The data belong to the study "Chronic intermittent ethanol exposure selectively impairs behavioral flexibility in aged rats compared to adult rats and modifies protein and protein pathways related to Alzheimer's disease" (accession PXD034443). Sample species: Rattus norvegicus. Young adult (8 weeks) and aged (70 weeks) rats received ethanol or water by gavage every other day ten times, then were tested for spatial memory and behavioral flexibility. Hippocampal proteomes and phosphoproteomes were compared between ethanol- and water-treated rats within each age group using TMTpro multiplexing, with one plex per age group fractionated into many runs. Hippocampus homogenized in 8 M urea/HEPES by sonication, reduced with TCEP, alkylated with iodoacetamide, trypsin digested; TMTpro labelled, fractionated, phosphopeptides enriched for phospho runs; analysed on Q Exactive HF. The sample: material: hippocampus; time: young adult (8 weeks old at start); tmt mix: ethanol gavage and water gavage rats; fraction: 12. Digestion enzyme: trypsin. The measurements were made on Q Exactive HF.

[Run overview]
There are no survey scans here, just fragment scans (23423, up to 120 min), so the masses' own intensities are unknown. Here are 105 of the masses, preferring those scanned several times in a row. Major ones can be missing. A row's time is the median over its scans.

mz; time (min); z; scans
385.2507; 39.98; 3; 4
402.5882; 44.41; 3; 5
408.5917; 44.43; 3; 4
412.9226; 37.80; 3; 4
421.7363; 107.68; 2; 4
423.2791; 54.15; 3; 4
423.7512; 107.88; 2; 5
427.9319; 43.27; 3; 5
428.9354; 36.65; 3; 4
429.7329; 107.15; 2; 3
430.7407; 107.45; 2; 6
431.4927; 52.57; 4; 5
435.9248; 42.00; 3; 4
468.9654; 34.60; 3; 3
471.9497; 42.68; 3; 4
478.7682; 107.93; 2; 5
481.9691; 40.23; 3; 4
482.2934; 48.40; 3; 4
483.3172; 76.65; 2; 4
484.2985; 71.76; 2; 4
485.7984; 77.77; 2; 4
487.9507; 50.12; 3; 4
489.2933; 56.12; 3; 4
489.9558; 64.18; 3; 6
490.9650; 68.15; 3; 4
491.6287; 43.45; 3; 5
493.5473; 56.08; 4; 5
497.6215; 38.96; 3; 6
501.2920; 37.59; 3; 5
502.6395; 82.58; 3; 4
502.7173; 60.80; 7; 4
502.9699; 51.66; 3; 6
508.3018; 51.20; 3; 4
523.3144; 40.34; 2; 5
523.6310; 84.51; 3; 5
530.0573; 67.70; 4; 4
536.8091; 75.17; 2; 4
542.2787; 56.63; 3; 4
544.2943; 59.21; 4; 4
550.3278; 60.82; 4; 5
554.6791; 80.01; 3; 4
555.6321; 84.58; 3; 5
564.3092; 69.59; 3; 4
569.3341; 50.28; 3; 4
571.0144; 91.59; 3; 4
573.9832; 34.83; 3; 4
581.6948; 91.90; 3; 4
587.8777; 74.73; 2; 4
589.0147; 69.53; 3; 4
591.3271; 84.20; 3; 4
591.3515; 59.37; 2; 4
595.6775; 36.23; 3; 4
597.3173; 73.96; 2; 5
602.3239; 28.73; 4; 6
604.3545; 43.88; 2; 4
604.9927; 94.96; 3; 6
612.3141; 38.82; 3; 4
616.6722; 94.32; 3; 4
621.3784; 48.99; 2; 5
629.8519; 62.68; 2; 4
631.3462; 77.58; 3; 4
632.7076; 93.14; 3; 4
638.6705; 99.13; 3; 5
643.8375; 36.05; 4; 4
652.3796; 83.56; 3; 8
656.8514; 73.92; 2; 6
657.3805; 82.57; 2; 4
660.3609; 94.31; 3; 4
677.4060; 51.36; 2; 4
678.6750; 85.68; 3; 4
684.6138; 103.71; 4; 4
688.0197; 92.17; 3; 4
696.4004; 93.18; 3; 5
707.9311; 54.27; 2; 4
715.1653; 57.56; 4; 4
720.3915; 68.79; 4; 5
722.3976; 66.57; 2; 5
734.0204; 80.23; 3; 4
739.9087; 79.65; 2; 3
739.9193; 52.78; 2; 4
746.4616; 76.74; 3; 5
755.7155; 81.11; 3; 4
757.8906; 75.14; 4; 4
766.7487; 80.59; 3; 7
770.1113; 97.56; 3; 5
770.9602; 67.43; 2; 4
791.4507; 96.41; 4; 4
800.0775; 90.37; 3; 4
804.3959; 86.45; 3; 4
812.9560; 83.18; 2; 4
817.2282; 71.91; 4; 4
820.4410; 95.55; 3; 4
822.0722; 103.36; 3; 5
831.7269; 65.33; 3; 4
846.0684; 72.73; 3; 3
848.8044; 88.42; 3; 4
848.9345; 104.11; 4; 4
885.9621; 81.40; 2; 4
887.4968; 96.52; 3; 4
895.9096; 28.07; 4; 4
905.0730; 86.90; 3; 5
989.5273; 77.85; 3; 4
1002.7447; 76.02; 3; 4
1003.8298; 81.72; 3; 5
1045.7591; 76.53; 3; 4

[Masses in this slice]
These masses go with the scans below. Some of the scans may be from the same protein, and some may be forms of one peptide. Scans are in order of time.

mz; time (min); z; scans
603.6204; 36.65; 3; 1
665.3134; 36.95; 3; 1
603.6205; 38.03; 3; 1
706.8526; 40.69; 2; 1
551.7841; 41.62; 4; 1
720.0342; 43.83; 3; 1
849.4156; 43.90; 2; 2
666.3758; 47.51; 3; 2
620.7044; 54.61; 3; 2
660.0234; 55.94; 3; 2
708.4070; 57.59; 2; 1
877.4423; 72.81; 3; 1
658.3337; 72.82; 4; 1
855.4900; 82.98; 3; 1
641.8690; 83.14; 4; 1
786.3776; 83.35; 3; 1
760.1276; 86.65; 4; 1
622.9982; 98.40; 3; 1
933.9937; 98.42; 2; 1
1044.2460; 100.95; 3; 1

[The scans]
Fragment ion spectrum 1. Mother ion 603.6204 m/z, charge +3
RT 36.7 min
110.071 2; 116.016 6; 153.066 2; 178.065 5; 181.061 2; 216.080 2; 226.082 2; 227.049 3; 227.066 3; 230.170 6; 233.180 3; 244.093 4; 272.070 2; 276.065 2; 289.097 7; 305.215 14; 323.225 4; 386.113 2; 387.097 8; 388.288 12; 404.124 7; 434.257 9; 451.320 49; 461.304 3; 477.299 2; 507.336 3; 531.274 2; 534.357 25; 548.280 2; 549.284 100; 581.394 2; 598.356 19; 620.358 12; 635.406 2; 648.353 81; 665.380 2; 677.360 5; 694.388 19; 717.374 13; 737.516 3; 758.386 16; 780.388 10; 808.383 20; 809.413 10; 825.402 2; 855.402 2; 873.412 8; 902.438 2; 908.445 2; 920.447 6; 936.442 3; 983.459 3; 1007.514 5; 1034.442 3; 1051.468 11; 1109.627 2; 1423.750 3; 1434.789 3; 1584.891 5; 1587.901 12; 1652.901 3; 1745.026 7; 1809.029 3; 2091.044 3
Call: (+304.21)-EDVC(+57.02)QDC(+57.02)M(+15.99)K(+304.21) - 0.99
From: Prosaposin (Psap, P10960)
Peak identities: 451.320 y1, 598.356 y2, 758.386 y3, 873.412 y4, 434.257 b1, 549.284 b2, 648.353 b3, 808.383 b4, 936.442 b5, 1051.468 b6, 534.357 y2-CH4SO, 694.388 y3-CH4SO, 809.413 y4-CH4SO, 855.402 y4-H2O, 983.459 y5-H2O, 531.274 b2-H2O, 1034.442 b6-NH3, 620.358 a3, 780.388 a4, 908.445 a5, 244.093 int(QD), 276.065 int(DC(+57.02)), 289.097 int(C(+57.02)Q), 404.124 int(C(+57.02)QD), 305.215 tag ion

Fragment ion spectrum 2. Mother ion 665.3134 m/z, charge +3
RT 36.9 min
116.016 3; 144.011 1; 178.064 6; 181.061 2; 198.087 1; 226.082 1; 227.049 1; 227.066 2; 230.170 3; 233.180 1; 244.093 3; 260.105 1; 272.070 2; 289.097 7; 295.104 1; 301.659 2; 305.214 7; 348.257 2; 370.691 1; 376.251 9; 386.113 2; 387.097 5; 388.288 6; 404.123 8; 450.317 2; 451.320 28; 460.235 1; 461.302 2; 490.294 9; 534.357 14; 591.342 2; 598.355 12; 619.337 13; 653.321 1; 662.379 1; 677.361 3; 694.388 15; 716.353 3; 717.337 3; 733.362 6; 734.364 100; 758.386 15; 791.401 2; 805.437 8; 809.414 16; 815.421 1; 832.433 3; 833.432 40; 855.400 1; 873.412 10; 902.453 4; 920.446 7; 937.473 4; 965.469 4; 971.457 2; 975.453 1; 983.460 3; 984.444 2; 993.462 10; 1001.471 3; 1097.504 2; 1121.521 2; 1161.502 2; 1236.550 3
Relative to scan 1, the neutral mass is about 185.08 Da heavier. Recurring here: scan 1's y1, y2, y3 and y4. Shifted by that mass: scan 1's b1 to 619.337 (b3 here), b2 to 734.364 (b4 here), b3 to 833.432 (b5 here), b4 to 993.462 (b6 here), b5 to 1121.521 (b7 here).
Call: (+304.21)-ANEDVC(+57.02)QDC(+57.02)M(+15.99)K(+304.21) - 0.99
From: Prosaposin (Psap, P10960)
Peak identities: 451.320 y1, 598.355 y2, 758.386 y3, 873.412 y4, 1001.471 y5, 1161.502 y6, 376.251 b1, 490.294 b2, 619.337 b3, 734.364 b4, 833.432 b5, 993.462 b6, 1121.521 b7, 1236.550 b8, 534.357 y2-CH4SO, 694.388 y3-CH4SO, 809.414 y4-CH4SO, 855.400 y4-H2O, 937.473 y5-CH4SO, 983.460 y5-H2O, 984.444 y5-NH3, 1097.504 y6-CH4SO, 716.353 b4-H2O, 717.337 b4-NH3, 815.421 b5-H2O, 975.453 b6-H2O, 348.257 a1, 591.342 a3, 805.437 a5, 965.469 a6, 226.082 int(NE-H2O), 244.093 int(NE), 260.105 int(VC(+57.02)), 289.097 int(C(+57.02)Q), 404.123 int(C(+57.02)QD), 305.214 tag ion

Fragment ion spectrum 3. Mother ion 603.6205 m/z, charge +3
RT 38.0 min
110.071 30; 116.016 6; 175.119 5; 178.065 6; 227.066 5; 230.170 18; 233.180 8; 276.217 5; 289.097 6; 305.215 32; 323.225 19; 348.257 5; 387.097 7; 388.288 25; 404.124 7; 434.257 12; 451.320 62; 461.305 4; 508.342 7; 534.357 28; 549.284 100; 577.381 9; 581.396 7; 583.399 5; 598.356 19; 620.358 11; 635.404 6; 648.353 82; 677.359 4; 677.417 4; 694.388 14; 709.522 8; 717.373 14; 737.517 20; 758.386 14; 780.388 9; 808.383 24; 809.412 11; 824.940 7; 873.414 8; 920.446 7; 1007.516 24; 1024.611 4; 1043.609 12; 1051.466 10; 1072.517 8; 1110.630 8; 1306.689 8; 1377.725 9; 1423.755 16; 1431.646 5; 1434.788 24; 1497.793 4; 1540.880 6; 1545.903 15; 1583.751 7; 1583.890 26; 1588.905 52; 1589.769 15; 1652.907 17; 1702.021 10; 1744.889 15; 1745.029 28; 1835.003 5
Same precursor as scan 1. Shared peaks include scan 1's b2, b3, b4, b6, y1, y2, y3 and y4.
Call: (+304.21)-EDVC(+57.02)QDC(+57.02)M(+15.99)K(+304.21) - 0.99
From: Prosaposin (Psap, P10960)
Peak identities: 451.320 y1, 598.356 y2, 758.386 y3, 873.414 y4, 434.257 b1, 549.284 b2, 648.353 b3, 808.383 b4, 1051.466 b6, 534.357 y2-CH4SO, 694.388 y3-CH4SO, 809.412 y4-CH4SO, 620.358 a3, 780.388 a4, 404.124 int(C(+57.02)QD), 305.215 tag ion

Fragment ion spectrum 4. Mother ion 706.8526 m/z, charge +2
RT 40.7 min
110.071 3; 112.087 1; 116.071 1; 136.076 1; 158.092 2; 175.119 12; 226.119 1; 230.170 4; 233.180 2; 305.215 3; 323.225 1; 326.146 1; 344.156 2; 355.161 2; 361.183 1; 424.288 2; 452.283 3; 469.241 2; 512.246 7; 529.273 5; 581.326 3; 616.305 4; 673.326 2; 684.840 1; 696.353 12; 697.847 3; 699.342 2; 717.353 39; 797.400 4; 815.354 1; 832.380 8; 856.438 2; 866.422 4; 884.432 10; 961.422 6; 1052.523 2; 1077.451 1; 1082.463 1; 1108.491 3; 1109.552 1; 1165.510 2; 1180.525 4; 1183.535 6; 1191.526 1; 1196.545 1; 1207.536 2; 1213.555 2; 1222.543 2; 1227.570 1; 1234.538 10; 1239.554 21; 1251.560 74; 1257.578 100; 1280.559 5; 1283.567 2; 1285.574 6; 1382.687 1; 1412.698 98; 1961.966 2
Call: (+304.21)-FEDTSPAGER - 0.99
From: Heat shock protein 75 kDa, mitochondrial (Trap1, Q5XHZ0)
Peak identities: 175.119 y1, 361.183 y3, 529.273 y5, 616.305 y6, 717.353 y7, 832.380 y8, 961.422 y9, 452.283 b1, 581.326 b2, 696.353 b3, 797.400 b4, 884.432 b5, 1052.523 b7, 1109.552 b8, 158.092 y1-NH3, 344.156 y3-NH3, 512.246 y5-NH3, 699.342 y7-H2O, 815.354 y8-NH3, 866.422 b5-H2O, 424.288 a1, 856.438 a5, 697.847 precursor-H2O^2, 1412.698 precursor, 226.119 int(PAG), 355.161 int(PAGE), 112.087 imm R-NH3, 305.215 tag ion

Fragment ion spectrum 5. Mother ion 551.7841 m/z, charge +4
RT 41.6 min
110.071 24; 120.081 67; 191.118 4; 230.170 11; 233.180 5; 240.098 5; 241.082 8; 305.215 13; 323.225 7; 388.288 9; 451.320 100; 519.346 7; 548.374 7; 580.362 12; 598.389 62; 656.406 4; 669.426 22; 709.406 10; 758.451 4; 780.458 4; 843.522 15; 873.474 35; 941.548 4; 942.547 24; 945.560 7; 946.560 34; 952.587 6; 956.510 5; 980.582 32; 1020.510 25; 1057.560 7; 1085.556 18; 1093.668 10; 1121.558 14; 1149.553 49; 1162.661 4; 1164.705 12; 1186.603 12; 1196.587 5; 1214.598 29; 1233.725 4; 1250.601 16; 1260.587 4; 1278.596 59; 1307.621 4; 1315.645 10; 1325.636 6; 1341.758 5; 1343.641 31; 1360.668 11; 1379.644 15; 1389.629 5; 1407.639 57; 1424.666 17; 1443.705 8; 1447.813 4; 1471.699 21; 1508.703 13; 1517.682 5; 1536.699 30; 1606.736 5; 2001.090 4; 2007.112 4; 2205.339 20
Call: (+304.21)-RPAEDM(+15.99)EEEQAFK(+304.21) - 0.99
From: Heterogeneous nuclear ribonucleoprotein K (Hnrnpk, P61980)
Peak identities: 451.320 y1, 598.389 y2, 669.426 y3, 758.451 b4, 873.474 b5, 1020.510 b6, 1149.553 b7, 1278.596 b8, 1407.639 b9, 1606.736 b11, 780.458 y4-NH3, 956.510 b6-CH4SO, 1085.556 b7-CH4SO, 1214.598 b8-CH4SO, 1260.587 b8-H2O, 1343.641 b9-CH4SO, 1389.629 b9-H2O, 1471.699 b10-CH4SO, 1517.682 b10-H2O, 1121.558 a7, 1250.601 a8, 1379.644 a9, 120.081 imm F, 305.215 tag ion

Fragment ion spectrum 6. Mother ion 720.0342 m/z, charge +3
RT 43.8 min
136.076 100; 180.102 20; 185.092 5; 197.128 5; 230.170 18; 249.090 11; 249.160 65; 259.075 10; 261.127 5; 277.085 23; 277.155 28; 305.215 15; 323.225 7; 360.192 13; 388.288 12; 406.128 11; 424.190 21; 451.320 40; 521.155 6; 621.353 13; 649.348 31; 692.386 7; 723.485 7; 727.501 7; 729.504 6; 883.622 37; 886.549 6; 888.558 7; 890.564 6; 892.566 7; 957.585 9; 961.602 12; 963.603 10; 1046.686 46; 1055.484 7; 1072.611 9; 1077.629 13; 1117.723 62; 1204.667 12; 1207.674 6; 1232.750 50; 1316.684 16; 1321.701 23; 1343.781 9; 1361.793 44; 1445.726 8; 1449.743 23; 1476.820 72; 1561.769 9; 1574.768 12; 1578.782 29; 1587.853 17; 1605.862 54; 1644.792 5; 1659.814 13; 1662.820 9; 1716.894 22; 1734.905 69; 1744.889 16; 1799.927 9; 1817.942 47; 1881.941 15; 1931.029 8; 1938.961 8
Call: YLM(+15.99)EEDEDAYK(+304.21)K(+304.21) - 0.99
From: Large ribosomal subunit protein uL18 (Rpl5, P09895)
Peak identities: 451.320 y1, 883.622 y2, 1046.686 y3, 1117.723 y4, 1232.750 y5, 1361.793 y6, 1476.820 y7, 1605.862 y8, 1734.905 y9, 1881.941 y10, 277.155 b2, 424.190 b3, 1343.781 y6-H2O, 1587.853 y8-H2O, 1716.894 y9-H2O, 1817.942 y10-CH4SO, 1931.029 y11-CH4SO, 360.192 b3-CH4SO, 249.160 a2, 249.090 int(M(+15.99)E-CO), 259.075 int(M(+15.99)E-H2O), 261.127 int(LM(+15.99)), 277.085 int(M(+15.99)E), 406.128 int(M(+15.99)EE), 521.155 int(M(+15.99)EED), 136.076 imm Y, 305.215 tag ion

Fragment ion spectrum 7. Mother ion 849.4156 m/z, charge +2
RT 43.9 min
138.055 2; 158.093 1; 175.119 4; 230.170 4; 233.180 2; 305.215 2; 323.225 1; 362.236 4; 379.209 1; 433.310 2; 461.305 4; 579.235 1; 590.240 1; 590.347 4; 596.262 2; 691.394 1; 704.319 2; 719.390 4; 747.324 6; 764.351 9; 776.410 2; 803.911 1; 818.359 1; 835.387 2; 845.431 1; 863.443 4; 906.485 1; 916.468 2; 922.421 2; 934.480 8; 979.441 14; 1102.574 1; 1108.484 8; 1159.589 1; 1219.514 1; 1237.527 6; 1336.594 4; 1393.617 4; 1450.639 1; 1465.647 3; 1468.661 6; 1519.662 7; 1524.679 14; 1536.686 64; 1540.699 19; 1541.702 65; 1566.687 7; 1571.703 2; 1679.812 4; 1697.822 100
Call: (+304.21)-GVEEGSAPAGC(+57.02)GFR - 0.99
From: Inositol hexakisphosphate and diphosphoinositol-pentakisphosphate kinase 1 (Ppip5k1, P0C644)
Peak identities: 175.119 y1, 379.209 y3, 596.262 y5, 764.351 y7, 835.387 y8, 922.421 y9, 979.441 y10, 1108.484 y11, 1237.527 y12, 1336.594 y13, 362.236 b1, 461.305 b2, 590.347 b3, 719.390 b4, 776.410 b5, 863.443 b6, 934.480 b7, 1102.574 b9, 1159.589 b10, 158.093 y1-NH3, 579.235 y5-NH3, 747.324 y7-NH3, 818.359 y8-NH3, 1219.514 y12-H2O, 845.431 b6-H2O, 916.468 b7-H2O, 433.310 a2, 691.394 a4, 906.485 a7, 1697.822 precursor, 590.240 int(PAGC(+57.02)GF), 305.215 tag ion

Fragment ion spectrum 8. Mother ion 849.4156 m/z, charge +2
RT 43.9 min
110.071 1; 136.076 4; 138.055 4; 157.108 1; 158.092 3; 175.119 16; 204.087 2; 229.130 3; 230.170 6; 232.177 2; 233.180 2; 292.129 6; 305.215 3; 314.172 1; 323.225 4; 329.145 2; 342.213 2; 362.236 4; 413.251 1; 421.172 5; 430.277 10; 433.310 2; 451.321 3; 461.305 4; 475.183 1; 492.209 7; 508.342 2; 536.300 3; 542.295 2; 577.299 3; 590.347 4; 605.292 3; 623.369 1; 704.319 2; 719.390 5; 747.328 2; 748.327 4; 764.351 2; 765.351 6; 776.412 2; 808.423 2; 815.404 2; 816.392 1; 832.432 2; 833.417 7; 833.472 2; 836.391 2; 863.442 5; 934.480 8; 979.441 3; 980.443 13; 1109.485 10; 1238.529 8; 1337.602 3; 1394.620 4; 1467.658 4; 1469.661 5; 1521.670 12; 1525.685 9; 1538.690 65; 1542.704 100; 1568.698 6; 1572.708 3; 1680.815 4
Same precursor as scan 7 and at about the same time. Recurring here: that scan's b3, b4, b5, b6, b7, y1, y7 and y10.
Call: (+304.21)-GVEEGSAPAGC(+57.02)GFR - 0.90
From: Inositol hexakisphosphate and diphosphoinositol-pentakisphosphate kinase 1 (Ppip5k1, P0C644)
Peak identities: 175.119 y1, 764.351 y7, 979.441 y10, 362.236 b1, 461.305 b2, 590.347 b3, 719.390 b4, 776.412 b5, 863.442 b6, 934.480 b7, 157.108 y1-H2O, 158.092 y1-NH3, 747.328 y7-NH3, 433.310 a2, 305.215 tag ion

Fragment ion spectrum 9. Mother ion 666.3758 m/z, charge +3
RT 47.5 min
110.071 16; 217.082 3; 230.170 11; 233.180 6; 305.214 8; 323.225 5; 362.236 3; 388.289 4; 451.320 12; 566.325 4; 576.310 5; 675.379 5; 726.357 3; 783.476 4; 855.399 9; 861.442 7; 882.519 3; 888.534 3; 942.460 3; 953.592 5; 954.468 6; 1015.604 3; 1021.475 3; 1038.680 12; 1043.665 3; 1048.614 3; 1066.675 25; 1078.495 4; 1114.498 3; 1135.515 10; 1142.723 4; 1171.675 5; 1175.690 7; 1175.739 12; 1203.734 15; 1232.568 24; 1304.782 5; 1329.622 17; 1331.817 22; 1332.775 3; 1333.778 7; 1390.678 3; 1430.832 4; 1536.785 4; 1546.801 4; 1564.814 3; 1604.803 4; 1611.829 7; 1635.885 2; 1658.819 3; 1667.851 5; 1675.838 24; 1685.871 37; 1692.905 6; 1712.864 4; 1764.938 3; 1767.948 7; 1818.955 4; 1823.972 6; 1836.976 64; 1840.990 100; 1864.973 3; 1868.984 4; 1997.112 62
Call: (+304.21)-GGFC(+57.02)EVC(+57.02)K(+304.21)K(+304.21) - 0.90
From: Prosaposin (Psap, P10960)
Peak identities: 451.320 y1, 1142.723 y4, 1635.885 y8, 362.236 b1, 566.325 b3, 726.357 b4, 855.399 b5, 954.468 b6, 1114.498 b7, 1546.801 b8, 1997.112 precursor, 305.214 tag ion

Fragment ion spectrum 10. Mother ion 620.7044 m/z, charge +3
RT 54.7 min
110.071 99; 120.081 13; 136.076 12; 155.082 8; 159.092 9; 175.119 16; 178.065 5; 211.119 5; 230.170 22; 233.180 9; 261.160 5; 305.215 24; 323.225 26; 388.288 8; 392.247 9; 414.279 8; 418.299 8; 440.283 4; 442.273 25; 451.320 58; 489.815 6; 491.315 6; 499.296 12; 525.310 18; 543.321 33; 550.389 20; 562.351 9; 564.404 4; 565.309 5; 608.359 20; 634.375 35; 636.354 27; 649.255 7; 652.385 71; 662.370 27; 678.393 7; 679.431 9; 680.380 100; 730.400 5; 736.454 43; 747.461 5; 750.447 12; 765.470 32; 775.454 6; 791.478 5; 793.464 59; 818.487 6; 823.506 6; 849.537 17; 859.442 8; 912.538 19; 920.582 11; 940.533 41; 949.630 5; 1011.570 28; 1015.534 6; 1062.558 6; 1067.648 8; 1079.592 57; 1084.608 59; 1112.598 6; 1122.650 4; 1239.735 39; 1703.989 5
Call: (+304.21)-HTHLFALGEVK(+304.21) - 0.99
From: Kininogen-1 (Kng1, P08934)
Peak identities: 451.320 y1, 550.389 y2, 679.431 y3, 736.454 y4, 849.537 y5, 920.582 y6, 1067.648 y7, 442.273 b1, 543.321 b2, 680.380 b3, 793.464 b4, 940.533 b5, 1011.570 b6, 525.310 b2-H2O, 662.370 b3-H2O, 775.454 b4-H2O, 414.279 a1, 652.385 a3, 765.470 a4, 912.538 a5, 261.160 int(LF), 110.071 imm H, 120.081 imm F, 305.215 tag ion

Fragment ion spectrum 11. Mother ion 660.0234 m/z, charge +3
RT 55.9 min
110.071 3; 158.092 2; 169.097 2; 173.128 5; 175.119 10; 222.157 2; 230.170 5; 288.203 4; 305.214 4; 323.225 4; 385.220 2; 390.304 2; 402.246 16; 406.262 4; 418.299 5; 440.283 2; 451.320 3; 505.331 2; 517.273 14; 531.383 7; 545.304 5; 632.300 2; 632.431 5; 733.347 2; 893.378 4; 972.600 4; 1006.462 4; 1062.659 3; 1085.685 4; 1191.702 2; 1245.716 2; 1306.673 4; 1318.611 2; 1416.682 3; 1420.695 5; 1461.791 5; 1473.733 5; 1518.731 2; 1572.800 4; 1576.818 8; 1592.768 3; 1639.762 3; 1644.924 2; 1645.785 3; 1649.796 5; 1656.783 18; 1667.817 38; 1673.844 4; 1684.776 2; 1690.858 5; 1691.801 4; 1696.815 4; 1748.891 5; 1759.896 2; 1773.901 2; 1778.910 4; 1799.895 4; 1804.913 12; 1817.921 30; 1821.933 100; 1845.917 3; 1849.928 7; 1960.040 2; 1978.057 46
Call: unassigned

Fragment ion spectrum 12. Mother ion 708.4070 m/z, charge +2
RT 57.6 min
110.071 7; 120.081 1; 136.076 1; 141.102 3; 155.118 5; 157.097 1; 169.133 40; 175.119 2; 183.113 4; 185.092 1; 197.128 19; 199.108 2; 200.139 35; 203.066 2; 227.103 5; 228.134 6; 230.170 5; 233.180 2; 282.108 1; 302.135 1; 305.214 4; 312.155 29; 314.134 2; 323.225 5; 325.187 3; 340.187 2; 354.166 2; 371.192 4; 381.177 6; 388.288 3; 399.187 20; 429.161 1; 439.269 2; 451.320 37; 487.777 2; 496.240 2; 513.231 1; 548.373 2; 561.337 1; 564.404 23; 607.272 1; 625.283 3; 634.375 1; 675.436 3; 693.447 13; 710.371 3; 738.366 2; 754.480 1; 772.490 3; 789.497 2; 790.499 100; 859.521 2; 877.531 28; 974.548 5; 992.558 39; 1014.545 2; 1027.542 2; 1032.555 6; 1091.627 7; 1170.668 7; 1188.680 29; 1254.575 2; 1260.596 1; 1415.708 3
Call: NIPVDSPELK(+304.21) - 0.99
From: Kininogen-1 (Kng1, P08934) (or a close relative)
Peak identities: 451.320 y1, 564.404 y2, 693.447 y3, 790.499 y4, 877.531 y5, 439.269 y5^2, 992.558 y6, 1091.627 y7, 1188.680 y8, 228.134 b2, 325.187 b3, 675.436 y3-H2O, 772.490 y4-H2O, 859.521 y5-H2O, 974.548 y6-H2O, 487.777 y6-H2O^2, 1170.668 y8-H2O, 200.139 a2, 157.097 int(SP-CO), 169.133 int(PV-CO), 185.092 int(SP), 197.128 int(PV), 199.108 int(PE-CO), 203.066 int(DS), 227.103 int(PE), 302.135 int(VDS), 312.155 int(PVD), 314.134 int(SPE), 340.187 int(PEL), 399.187 int(PVDS), 429.161 int(DSPE), 496.240 int(PVDSP), 625.283 int(PVDSPE), 305.214 tag ion

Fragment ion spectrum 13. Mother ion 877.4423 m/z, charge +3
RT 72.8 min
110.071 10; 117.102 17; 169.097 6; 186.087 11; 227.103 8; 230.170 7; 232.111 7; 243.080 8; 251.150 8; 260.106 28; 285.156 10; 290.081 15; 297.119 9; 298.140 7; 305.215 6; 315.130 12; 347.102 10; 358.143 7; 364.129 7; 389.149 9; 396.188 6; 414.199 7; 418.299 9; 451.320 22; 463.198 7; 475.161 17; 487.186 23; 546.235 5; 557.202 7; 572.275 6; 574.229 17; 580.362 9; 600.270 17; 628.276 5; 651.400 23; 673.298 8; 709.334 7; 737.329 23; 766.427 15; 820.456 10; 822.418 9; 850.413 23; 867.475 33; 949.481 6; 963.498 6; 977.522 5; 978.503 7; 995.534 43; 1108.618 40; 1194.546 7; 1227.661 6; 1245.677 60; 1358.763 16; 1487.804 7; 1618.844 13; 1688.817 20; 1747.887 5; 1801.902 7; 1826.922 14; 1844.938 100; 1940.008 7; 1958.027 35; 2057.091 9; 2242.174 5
Call: VC(+57.02)EGQVLPEMEIHLQTDAEK(+304.21) - 0.99
From: Heat shock protein 75 kDa, mitochondrial (Trap1, Q5XHZ0)
Peak identities: 451.320 y1, 580.362 y2, 651.400 y3, 766.427 y4, 867.475 y5, 995.534 y6, 1108.618 y7, 1245.677 y8, 1358.763 y9, 1487.804 y10, 1618.844 y11, 1747.887 y12, 1844.938 y13, 1958.027 y14, 2057.091 y15, 2242.174 y17, 260.106 b2, 389.149 b3, 574.229 b5, 673.298 b6, 977.522 y6-H2O, 978.503 y6-NH3, 1227.661 y8-H2O, 1826.922 y13-H2O, 1940.008 y14-H2O, 557.202 b5-NH3, 232.111 a2, 546.235 a5, 186.087 int(GQ), 227.103 int(PE), 251.150 int(IH), 285.156 int(GQV), 290.081 int(C(+57.02)E), 297.119 int(EGQ-H2O), 315.130 int(EGQ), 347.102 int(C(+57.02)EG), 358.143 int(PEM), 414.199 int(EGQV), 475.161 int(C(+57.02)EGQ), 487.186 int(PEME), 600.270 int(PEMEI), 737.329 int(PEMEIH), 110.071 imm H, 305.215 tag ion

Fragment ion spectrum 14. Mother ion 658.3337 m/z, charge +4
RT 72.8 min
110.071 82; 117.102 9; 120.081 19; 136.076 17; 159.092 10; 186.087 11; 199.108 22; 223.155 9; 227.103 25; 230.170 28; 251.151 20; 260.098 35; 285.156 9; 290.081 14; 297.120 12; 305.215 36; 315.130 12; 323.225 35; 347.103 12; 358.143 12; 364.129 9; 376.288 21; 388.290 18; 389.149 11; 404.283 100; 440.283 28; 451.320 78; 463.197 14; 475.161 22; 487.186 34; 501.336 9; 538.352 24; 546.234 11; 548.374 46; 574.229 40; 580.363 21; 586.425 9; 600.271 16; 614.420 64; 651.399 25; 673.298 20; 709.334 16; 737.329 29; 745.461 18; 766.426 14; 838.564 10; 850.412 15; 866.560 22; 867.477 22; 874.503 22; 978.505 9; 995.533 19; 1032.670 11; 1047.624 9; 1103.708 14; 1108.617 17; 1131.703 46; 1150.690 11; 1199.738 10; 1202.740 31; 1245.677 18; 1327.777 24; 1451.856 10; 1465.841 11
Same neutral mass as scan 13, in a different charge state and at about the same time. Recurring here: scan 13's y1, y2, y3, y4, y5, y6, y7 and y8.
Call: VC(+57.02)EGQVLPEMEIHLQTDAEK(+304.21) - 0.99
From: Heat shock protein 75 kDa, mitochondrial (Trap1, Q5XHZ0)
Peak identities: 451.320 y1, 580.363 y2, 651.399 y3, 766.426 y4, 867.477 y5, 995.533 y6, 1108.617 y7, 1245.677 y8, 389.149 b3, 574.229 b5, 673.298 b6, 978.505 y6-NH3, 546.234 a5, 285.156 int(GQV), 297.120 int(EGQ-H2O), 315.130 int(EGQ), 347.103 int(C(+57.02)EG), 358.143 int(PEM), 475.161 int(C(+57.02)EGQ), 487.186 int(PEME), 600.271 int(PEMEI), 737.329 int(PEMEIH), 110.071 imm H, 305.215 tag ion

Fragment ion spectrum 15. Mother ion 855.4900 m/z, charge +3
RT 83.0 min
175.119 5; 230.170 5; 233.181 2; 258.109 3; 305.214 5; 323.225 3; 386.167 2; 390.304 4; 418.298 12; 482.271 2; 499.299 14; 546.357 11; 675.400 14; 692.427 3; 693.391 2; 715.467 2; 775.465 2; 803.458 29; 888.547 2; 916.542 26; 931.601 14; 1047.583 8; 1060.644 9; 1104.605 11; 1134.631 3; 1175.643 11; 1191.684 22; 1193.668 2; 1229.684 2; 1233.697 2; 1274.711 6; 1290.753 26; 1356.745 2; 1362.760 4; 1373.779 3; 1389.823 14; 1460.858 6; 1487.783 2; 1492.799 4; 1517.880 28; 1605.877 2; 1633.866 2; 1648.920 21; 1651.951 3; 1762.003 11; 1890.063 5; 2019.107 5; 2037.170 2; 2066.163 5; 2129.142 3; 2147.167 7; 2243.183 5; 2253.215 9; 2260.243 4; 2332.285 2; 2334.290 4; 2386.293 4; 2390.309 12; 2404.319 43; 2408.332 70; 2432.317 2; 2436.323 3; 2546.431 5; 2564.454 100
Call: (+304.21)-LQEQLMGAVVMEK(+304.21)PNIR - 0.99
From: Vacuolar protein sorting-associated protein 4A (Vps4a, Q793F9)
Peak identities: 175.119 y1, 499.299 y4, 931.601 y5, 1060.644 y6, 1191.684 y7, 1290.753 y8, 1389.823 y9, 1460.858 y10, 1517.880 y11, 1648.920 y12, 1762.003 y13, 1890.063 y14, 2019.107 y15, 2147.167 y16, 418.298 b1, 546.357 b2, 675.400 b3, 803.458 b4, 916.542 b5, 1047.583 b6, 1104.605 b7, 1175.643 b8, 1274.711 b9, 1373.779 b10, 1633.866 b12, 2066.163 b13, 482.271 y4-NH3, 2129.142 y16-H2O, 1356.745 b10-NH3, 1487.783 b11-NH3, 2260.243 b15-NH3, 390.304 a1, 775.465 a4, 888.547 a5, 1605.877 a12, 2564.454 precursor, 258.109 int(QE), 386.167 int(QEQ), 693.391 int(MEK(+304.21)), 305.214 tag ion

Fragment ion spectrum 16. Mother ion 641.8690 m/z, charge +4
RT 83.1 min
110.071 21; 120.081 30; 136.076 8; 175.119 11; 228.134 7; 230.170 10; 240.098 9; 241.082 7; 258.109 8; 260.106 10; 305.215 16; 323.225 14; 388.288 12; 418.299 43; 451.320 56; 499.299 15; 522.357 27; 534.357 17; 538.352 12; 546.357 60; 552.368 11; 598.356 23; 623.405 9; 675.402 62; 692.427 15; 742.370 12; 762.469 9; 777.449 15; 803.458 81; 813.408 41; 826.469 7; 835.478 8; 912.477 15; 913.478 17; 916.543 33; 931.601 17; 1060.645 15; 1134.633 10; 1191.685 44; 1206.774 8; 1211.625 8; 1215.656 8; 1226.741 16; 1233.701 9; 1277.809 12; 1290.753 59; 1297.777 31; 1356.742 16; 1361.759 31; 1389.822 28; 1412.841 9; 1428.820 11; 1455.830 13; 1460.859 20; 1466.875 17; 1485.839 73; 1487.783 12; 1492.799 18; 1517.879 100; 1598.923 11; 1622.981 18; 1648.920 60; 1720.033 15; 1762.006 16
The same neutral mass as scan 15, at another charge and at about the same time. Recurring here: scan 15's y6, y7, y8, y9, y10, y11, y12 and y13.
Call: (+304.21)-LQEQLMGAVVMEK(+304.21)PNIR - 0.99
From: Vacuolar protein sorting-associated protein 4A (Vps4a, Q793F9)
Peak identities: 175.119 y1, 499.299 y4, 931.601 y5, 1060.645 y6, 1191.685 y7, 1290.753 y8, 1389.822 y9, 1460.859 y10, 1517.879 y11, 1648.920 y12, 1762.006 y13, 418.299 b1, 546.357 b2, 675.402 b3, 803.458 b4, 916.543 b5, 1356.742 b10-NH3, 1487.783 b11-NH3, 228.134 int(NI), 240.098 int(QE-H2O), 258.109 int(QE), 260.106 int(MGA), 305.215 tag ion

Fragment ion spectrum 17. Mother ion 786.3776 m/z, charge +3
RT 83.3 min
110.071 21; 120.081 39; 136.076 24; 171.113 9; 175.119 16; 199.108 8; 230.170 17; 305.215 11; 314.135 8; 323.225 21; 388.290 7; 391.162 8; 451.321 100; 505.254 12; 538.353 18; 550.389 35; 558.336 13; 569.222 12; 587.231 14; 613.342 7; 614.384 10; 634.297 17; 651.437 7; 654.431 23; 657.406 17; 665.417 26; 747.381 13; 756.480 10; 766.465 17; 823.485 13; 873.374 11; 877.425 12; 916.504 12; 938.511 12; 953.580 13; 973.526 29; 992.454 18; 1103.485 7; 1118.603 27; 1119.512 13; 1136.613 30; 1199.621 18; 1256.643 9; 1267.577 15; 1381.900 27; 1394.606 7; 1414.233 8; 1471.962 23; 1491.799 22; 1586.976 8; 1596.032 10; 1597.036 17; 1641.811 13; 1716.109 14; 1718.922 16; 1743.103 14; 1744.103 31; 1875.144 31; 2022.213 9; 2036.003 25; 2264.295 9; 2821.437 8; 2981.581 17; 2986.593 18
Call: TGSYIYEEFMPTDGTDVK(+304.21) - 0.90
From: Inositol hexakisphosphate and diphosphoinositol-pentakisphosphate kinase 1 (Ppip5k1, P0C644)
Peak identities: 451.321 y1, 550.389 y2, 665.417 y3, 766.465 y4, 823.485 y5, 938.511 y6, 1136.613 y8, 1118.603 y8-H2O, 391.162 b4-H2O, 314.135 int(PTD), 569.222 int(YEEF), 587.231 int(PTDGTD), 120.081 imm F, 136.076 imm Y, 305.215 tag ion

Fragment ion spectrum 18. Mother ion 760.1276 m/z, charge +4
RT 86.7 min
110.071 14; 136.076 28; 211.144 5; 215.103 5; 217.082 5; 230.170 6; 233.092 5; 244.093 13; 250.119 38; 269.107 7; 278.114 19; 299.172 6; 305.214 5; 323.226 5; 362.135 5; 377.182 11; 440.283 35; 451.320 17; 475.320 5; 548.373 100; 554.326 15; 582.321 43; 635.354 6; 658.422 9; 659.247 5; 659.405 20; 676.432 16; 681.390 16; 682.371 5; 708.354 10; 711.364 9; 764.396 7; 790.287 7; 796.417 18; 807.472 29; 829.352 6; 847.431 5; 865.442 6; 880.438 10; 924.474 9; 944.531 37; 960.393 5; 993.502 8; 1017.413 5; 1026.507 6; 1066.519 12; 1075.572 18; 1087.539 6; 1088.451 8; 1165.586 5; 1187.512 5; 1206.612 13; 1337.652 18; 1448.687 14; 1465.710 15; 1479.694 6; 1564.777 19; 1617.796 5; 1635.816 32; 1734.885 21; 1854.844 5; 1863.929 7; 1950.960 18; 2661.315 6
Call: (+304.21)-NYVDQYSEVAVQMMMHMQPK(+304.21) - 0.99
From: Prosaposin (Psap, P10960)
Peak identities: 451.320 y1, 548.373 y2, 676.432 y3, 807.472 y4, 944.531 y5, 1075.572 y6, 1206.612 y7, 1337.652 y8, 1465.710 y9, 1564.777 y10, 1635.816 y11, 1734.885 y12, 1863.929 y13, 1950.960 y14, 582.321 b2, 681.390 b3, 796.417 b4, 924.474 b5, 1087.539 b6, 658.422 y3-H2O, 659.405 y3-NH3, 1448.687 y9-NH3, 554.326 a2, 215.103 int(VD), 217.082 int(SE), 244.093 int(DQ), 269.107 int(MH), 299.172 int(AVQ), 110.071 imm H, 136.076 imm Y, 305.214 tag ion

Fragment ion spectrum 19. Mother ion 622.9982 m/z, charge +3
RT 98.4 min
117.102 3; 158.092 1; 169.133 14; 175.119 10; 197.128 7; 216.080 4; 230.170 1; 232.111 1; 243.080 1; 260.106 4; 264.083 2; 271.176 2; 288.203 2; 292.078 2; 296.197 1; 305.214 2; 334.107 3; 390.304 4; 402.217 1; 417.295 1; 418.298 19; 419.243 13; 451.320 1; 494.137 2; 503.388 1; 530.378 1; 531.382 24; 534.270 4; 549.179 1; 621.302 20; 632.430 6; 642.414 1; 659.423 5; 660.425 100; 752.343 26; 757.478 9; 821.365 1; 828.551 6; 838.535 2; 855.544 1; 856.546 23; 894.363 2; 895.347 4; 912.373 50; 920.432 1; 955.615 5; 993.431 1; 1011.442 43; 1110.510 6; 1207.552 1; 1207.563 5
Call: (+304.21)-LLEPVVC(+57.02)MSDMLR - 0.99
From: Vacuolar protein sorting-associated protein 4A (Vps4a, Q793F9)
Peak identities: 175.119 y1, 288.203 y2, 419.243 y3, 534.270 y4, 621.302 y5, 752.343 y6, 912.373 y7, 1011.442 y8, 1110.510 y9, 1207.563 y10, 418.298 b1, 531.382 b2, 660.425 b3, 757.478 b4, 856.546 b5, 955.615 b6, 158.092 y1-NH3, 271.176 y2-NH3, 402.217 y3-NH3, 894.363 y7-H2O, 895.347 y7-NH3, 993.431 y8-H2O, 642.414 b3-H2O, 838.535 b5-H2O, 390.304 a1, 503.388 a2, 632.430 a3, 828.551 a5, 169.133 int(PV-CO), 197.128 int(PV), 232.111 int(VC(+57.02)-CO), 260.106 int(VC(+57.02)), 264.083 int(C(+57.02)M-CO), 292.078 int(C(+57.02)M), 296.197 int(PVV), 334.107 int(MSD), 494.137 int(C(+57.02)MSD), 305.214 tag ion

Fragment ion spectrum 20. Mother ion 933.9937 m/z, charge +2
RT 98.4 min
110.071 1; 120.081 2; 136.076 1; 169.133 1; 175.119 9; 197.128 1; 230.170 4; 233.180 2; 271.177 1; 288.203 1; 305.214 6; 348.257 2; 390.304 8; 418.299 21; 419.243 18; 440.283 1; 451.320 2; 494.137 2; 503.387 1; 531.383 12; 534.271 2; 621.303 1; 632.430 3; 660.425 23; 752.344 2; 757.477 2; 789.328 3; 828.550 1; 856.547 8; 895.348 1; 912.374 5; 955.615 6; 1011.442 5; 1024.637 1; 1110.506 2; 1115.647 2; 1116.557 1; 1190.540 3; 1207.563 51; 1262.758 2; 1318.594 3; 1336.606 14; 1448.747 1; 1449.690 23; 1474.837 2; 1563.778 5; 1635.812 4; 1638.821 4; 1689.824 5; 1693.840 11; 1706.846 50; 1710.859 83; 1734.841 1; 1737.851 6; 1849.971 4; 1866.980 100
Same neutral mass as scan 19, at another charge and at about the same time. Recurring here: that scan's y3, y4, y5, y6, y7, y8, y9 and y10.
Call: (+304.21)-LLEPVVC(+57.02)MSDMLR - 0.99
From: Vacuolar protein sorting-associated protein 4A (Vps4a, Q793F9)
Peak identities: 175.119 y1, 288.203 y2, 419.243 y3, 534.271 y4, 621.303 y5, 752.344 y6, 912.374 y7, 1011.442 y8, 1110.506 y9, 1207.563 y10, 1336.606 y11, 1449.690 y12, 418.299 b1, 531.383 b2, 660.425 b3, 757.477 b4, 856.547 b5, 955.615 b6, 1115.647 b7, 1448.747 b10, 271.177 y2-NH3, 895.348 y7-NH3, 1190.540 y10-NH3, 1318.594 y11-H2O, 390.304 a1, 503.387 a2, 632.430 a3, 828.550 a5, 1866.980 precursor, 169.133 int(PV-CO), 197.128 int(PV), 494.137 int(C(+57.02)MSD), 305.214 tag ion

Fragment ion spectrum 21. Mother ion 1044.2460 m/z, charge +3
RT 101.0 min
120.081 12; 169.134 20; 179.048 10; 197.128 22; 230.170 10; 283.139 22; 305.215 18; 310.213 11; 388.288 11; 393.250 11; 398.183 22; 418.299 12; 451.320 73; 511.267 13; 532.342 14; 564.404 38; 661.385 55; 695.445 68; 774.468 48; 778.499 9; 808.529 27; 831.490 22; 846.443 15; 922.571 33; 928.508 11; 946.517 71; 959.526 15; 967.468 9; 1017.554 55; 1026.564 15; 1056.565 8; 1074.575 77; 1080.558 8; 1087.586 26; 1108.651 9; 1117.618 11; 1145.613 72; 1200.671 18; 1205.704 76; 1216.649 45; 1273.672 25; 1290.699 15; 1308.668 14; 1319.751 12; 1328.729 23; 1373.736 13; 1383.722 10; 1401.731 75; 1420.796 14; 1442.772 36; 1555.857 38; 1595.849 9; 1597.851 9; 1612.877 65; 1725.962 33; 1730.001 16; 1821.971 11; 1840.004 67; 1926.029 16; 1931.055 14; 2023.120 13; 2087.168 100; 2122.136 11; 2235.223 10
Call: (+304.21)-GGLELGDAGAAGQPVLTNPWNIMIK(+304.21) - 0.99
From: Deoxynucleotidyltransferase terminal-interacting protein 1 (Dnttip1, A0ABK0M0B5)
Peak identities: 451.320 y1, 564.404 y2, 695.445 y3, 808.529 y4, 922.571 y5, 1108.651 y6, 1205.704 y7, 1319.751 y8, 1420.796 y9, 1730.001 y12, 532.342 b3, 661.385 b4, 774.468 b5, 831.490 b6, 946.517 b7, 1017.554 b8, 1074.575 b9, 1145.613 b10, 1216.649 b11, 1273.672 b12, 1401.731 b13, 1597.851 b15, 1926.029 b18, 928.508 b7-H2O, 1056.565 b9-H2O, 1383.722 b13-H2O, 1117.618 a10, 1373.736 a13, 169.134 int(PV-CO), 197.128 int(PV), 283.139 int(GQP), 310.213 int(PVL), 398.183 int(NPW), 511.267 int(PWNI), 305.215 tag ion

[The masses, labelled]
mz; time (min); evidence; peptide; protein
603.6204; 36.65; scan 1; (+304.21)-EDVC(+57.02)QDC(+57.02)M(+15.99)K(+304.21); Psap
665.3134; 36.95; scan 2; (+304.21)-ANEDVC(+57.02)QDC(+57.02)M(+15.99)K(+304.21); Psap
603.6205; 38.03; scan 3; (+304.21)-EDVC(+57.02)QDC(+57.02)M(+15.99)K(+304.21); Psap
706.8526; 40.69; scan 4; (+304.21)-FEDTSPAGER; Trap1
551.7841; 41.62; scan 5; (+304.21)-RPAEDM(+15.99)EEEQAFK(+304.21); Hnrnpk
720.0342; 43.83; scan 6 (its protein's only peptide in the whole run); YLM(+15.99)EEDEDAYK(+304.21)K(+304.21); Rpl5 (rests on one peptide)
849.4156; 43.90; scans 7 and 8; (+304.21)-GVEEGSAPAGC(+57.02)GFR; Ppip5k1
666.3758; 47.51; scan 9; (+304.21)-GGFC(+57.02)EVC(+57.02)K(+304.21)K(+304.21); Psap
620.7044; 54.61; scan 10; (+304.21)-HTHLFALGEVK(+304.21); Kng1
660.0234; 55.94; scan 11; unlabelled; -
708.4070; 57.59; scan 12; NIPVDSPELK(+304.21); Kng1 (or a close relative)
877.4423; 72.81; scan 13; VC(+57.02)EGQVLPEMEIHLQTDAEK(+304.21); Trap1
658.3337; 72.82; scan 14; VC(+57.02)EGQVLPEMEIHLQTDAEK(+304.21); Trap1
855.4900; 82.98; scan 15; (+304.21)-LQEQLMGAVVMEK(+304.21)PNIR; Vps4a
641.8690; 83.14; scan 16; (+304.21)-LQEQLMGAVVMEK(+304.21)PNIR; Vps4a
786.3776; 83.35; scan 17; TGSYIYEEFMPTDGTDVK(+304.21); Ppip5k1
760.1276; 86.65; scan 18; (+304.21)-NYVDQYSEVAVQMMMHMQPK(+304.21); Psap
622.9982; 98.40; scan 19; (+304.21)-LLEPVVC(+57.02)MSDMLR; Vps4a
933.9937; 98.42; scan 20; (+304.21)-LLEPVVC(+57.02)MSDMLR; Vps4a
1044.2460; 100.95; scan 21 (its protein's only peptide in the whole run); (+304.21)-GGLELGDAGAAGQPVLTNPWNIMIK(+304.21); Dnttip1 (rests on one peptide)

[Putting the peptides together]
- Scans 1, 2, 3, 9 and 18: 4 peptides of Prosaposin (Psap, P10960). These scans cover residues 192-202, 242-261 and 436-444 of its 554 residues.
- Scans 4, 13 and 14: 2 peptides of Heat shock protein 75 kDa, mitochondrial (Trap1, Q5XHZ0). These scans cover residues 134-153 and 566-575 of its 706 residues.
- Scans 7, 8 and 17: 2 peptides of Inositol hexakisphosphate and diphosphoinositol-pentakisphosphate kinase 1 (Ppip5k1, P0C644). These scans cover residues 244-261 and 913-926 of its 1434 residues.
- Scans 10 and 12: 2 peptides of Kininogen-1 (Kng1, P08934). These scans cover residues 173-183 and 270-279 of its 639 residues. 1 of the peptides could also come from a close relative.
- Scans 15, 16, 19 and 20: 2 peptides of Vacuolar protein sorting-associated protein 4A (Vps4a, Q793F9). These scans cover residues 109-125 and 397-409 of its 437 residues.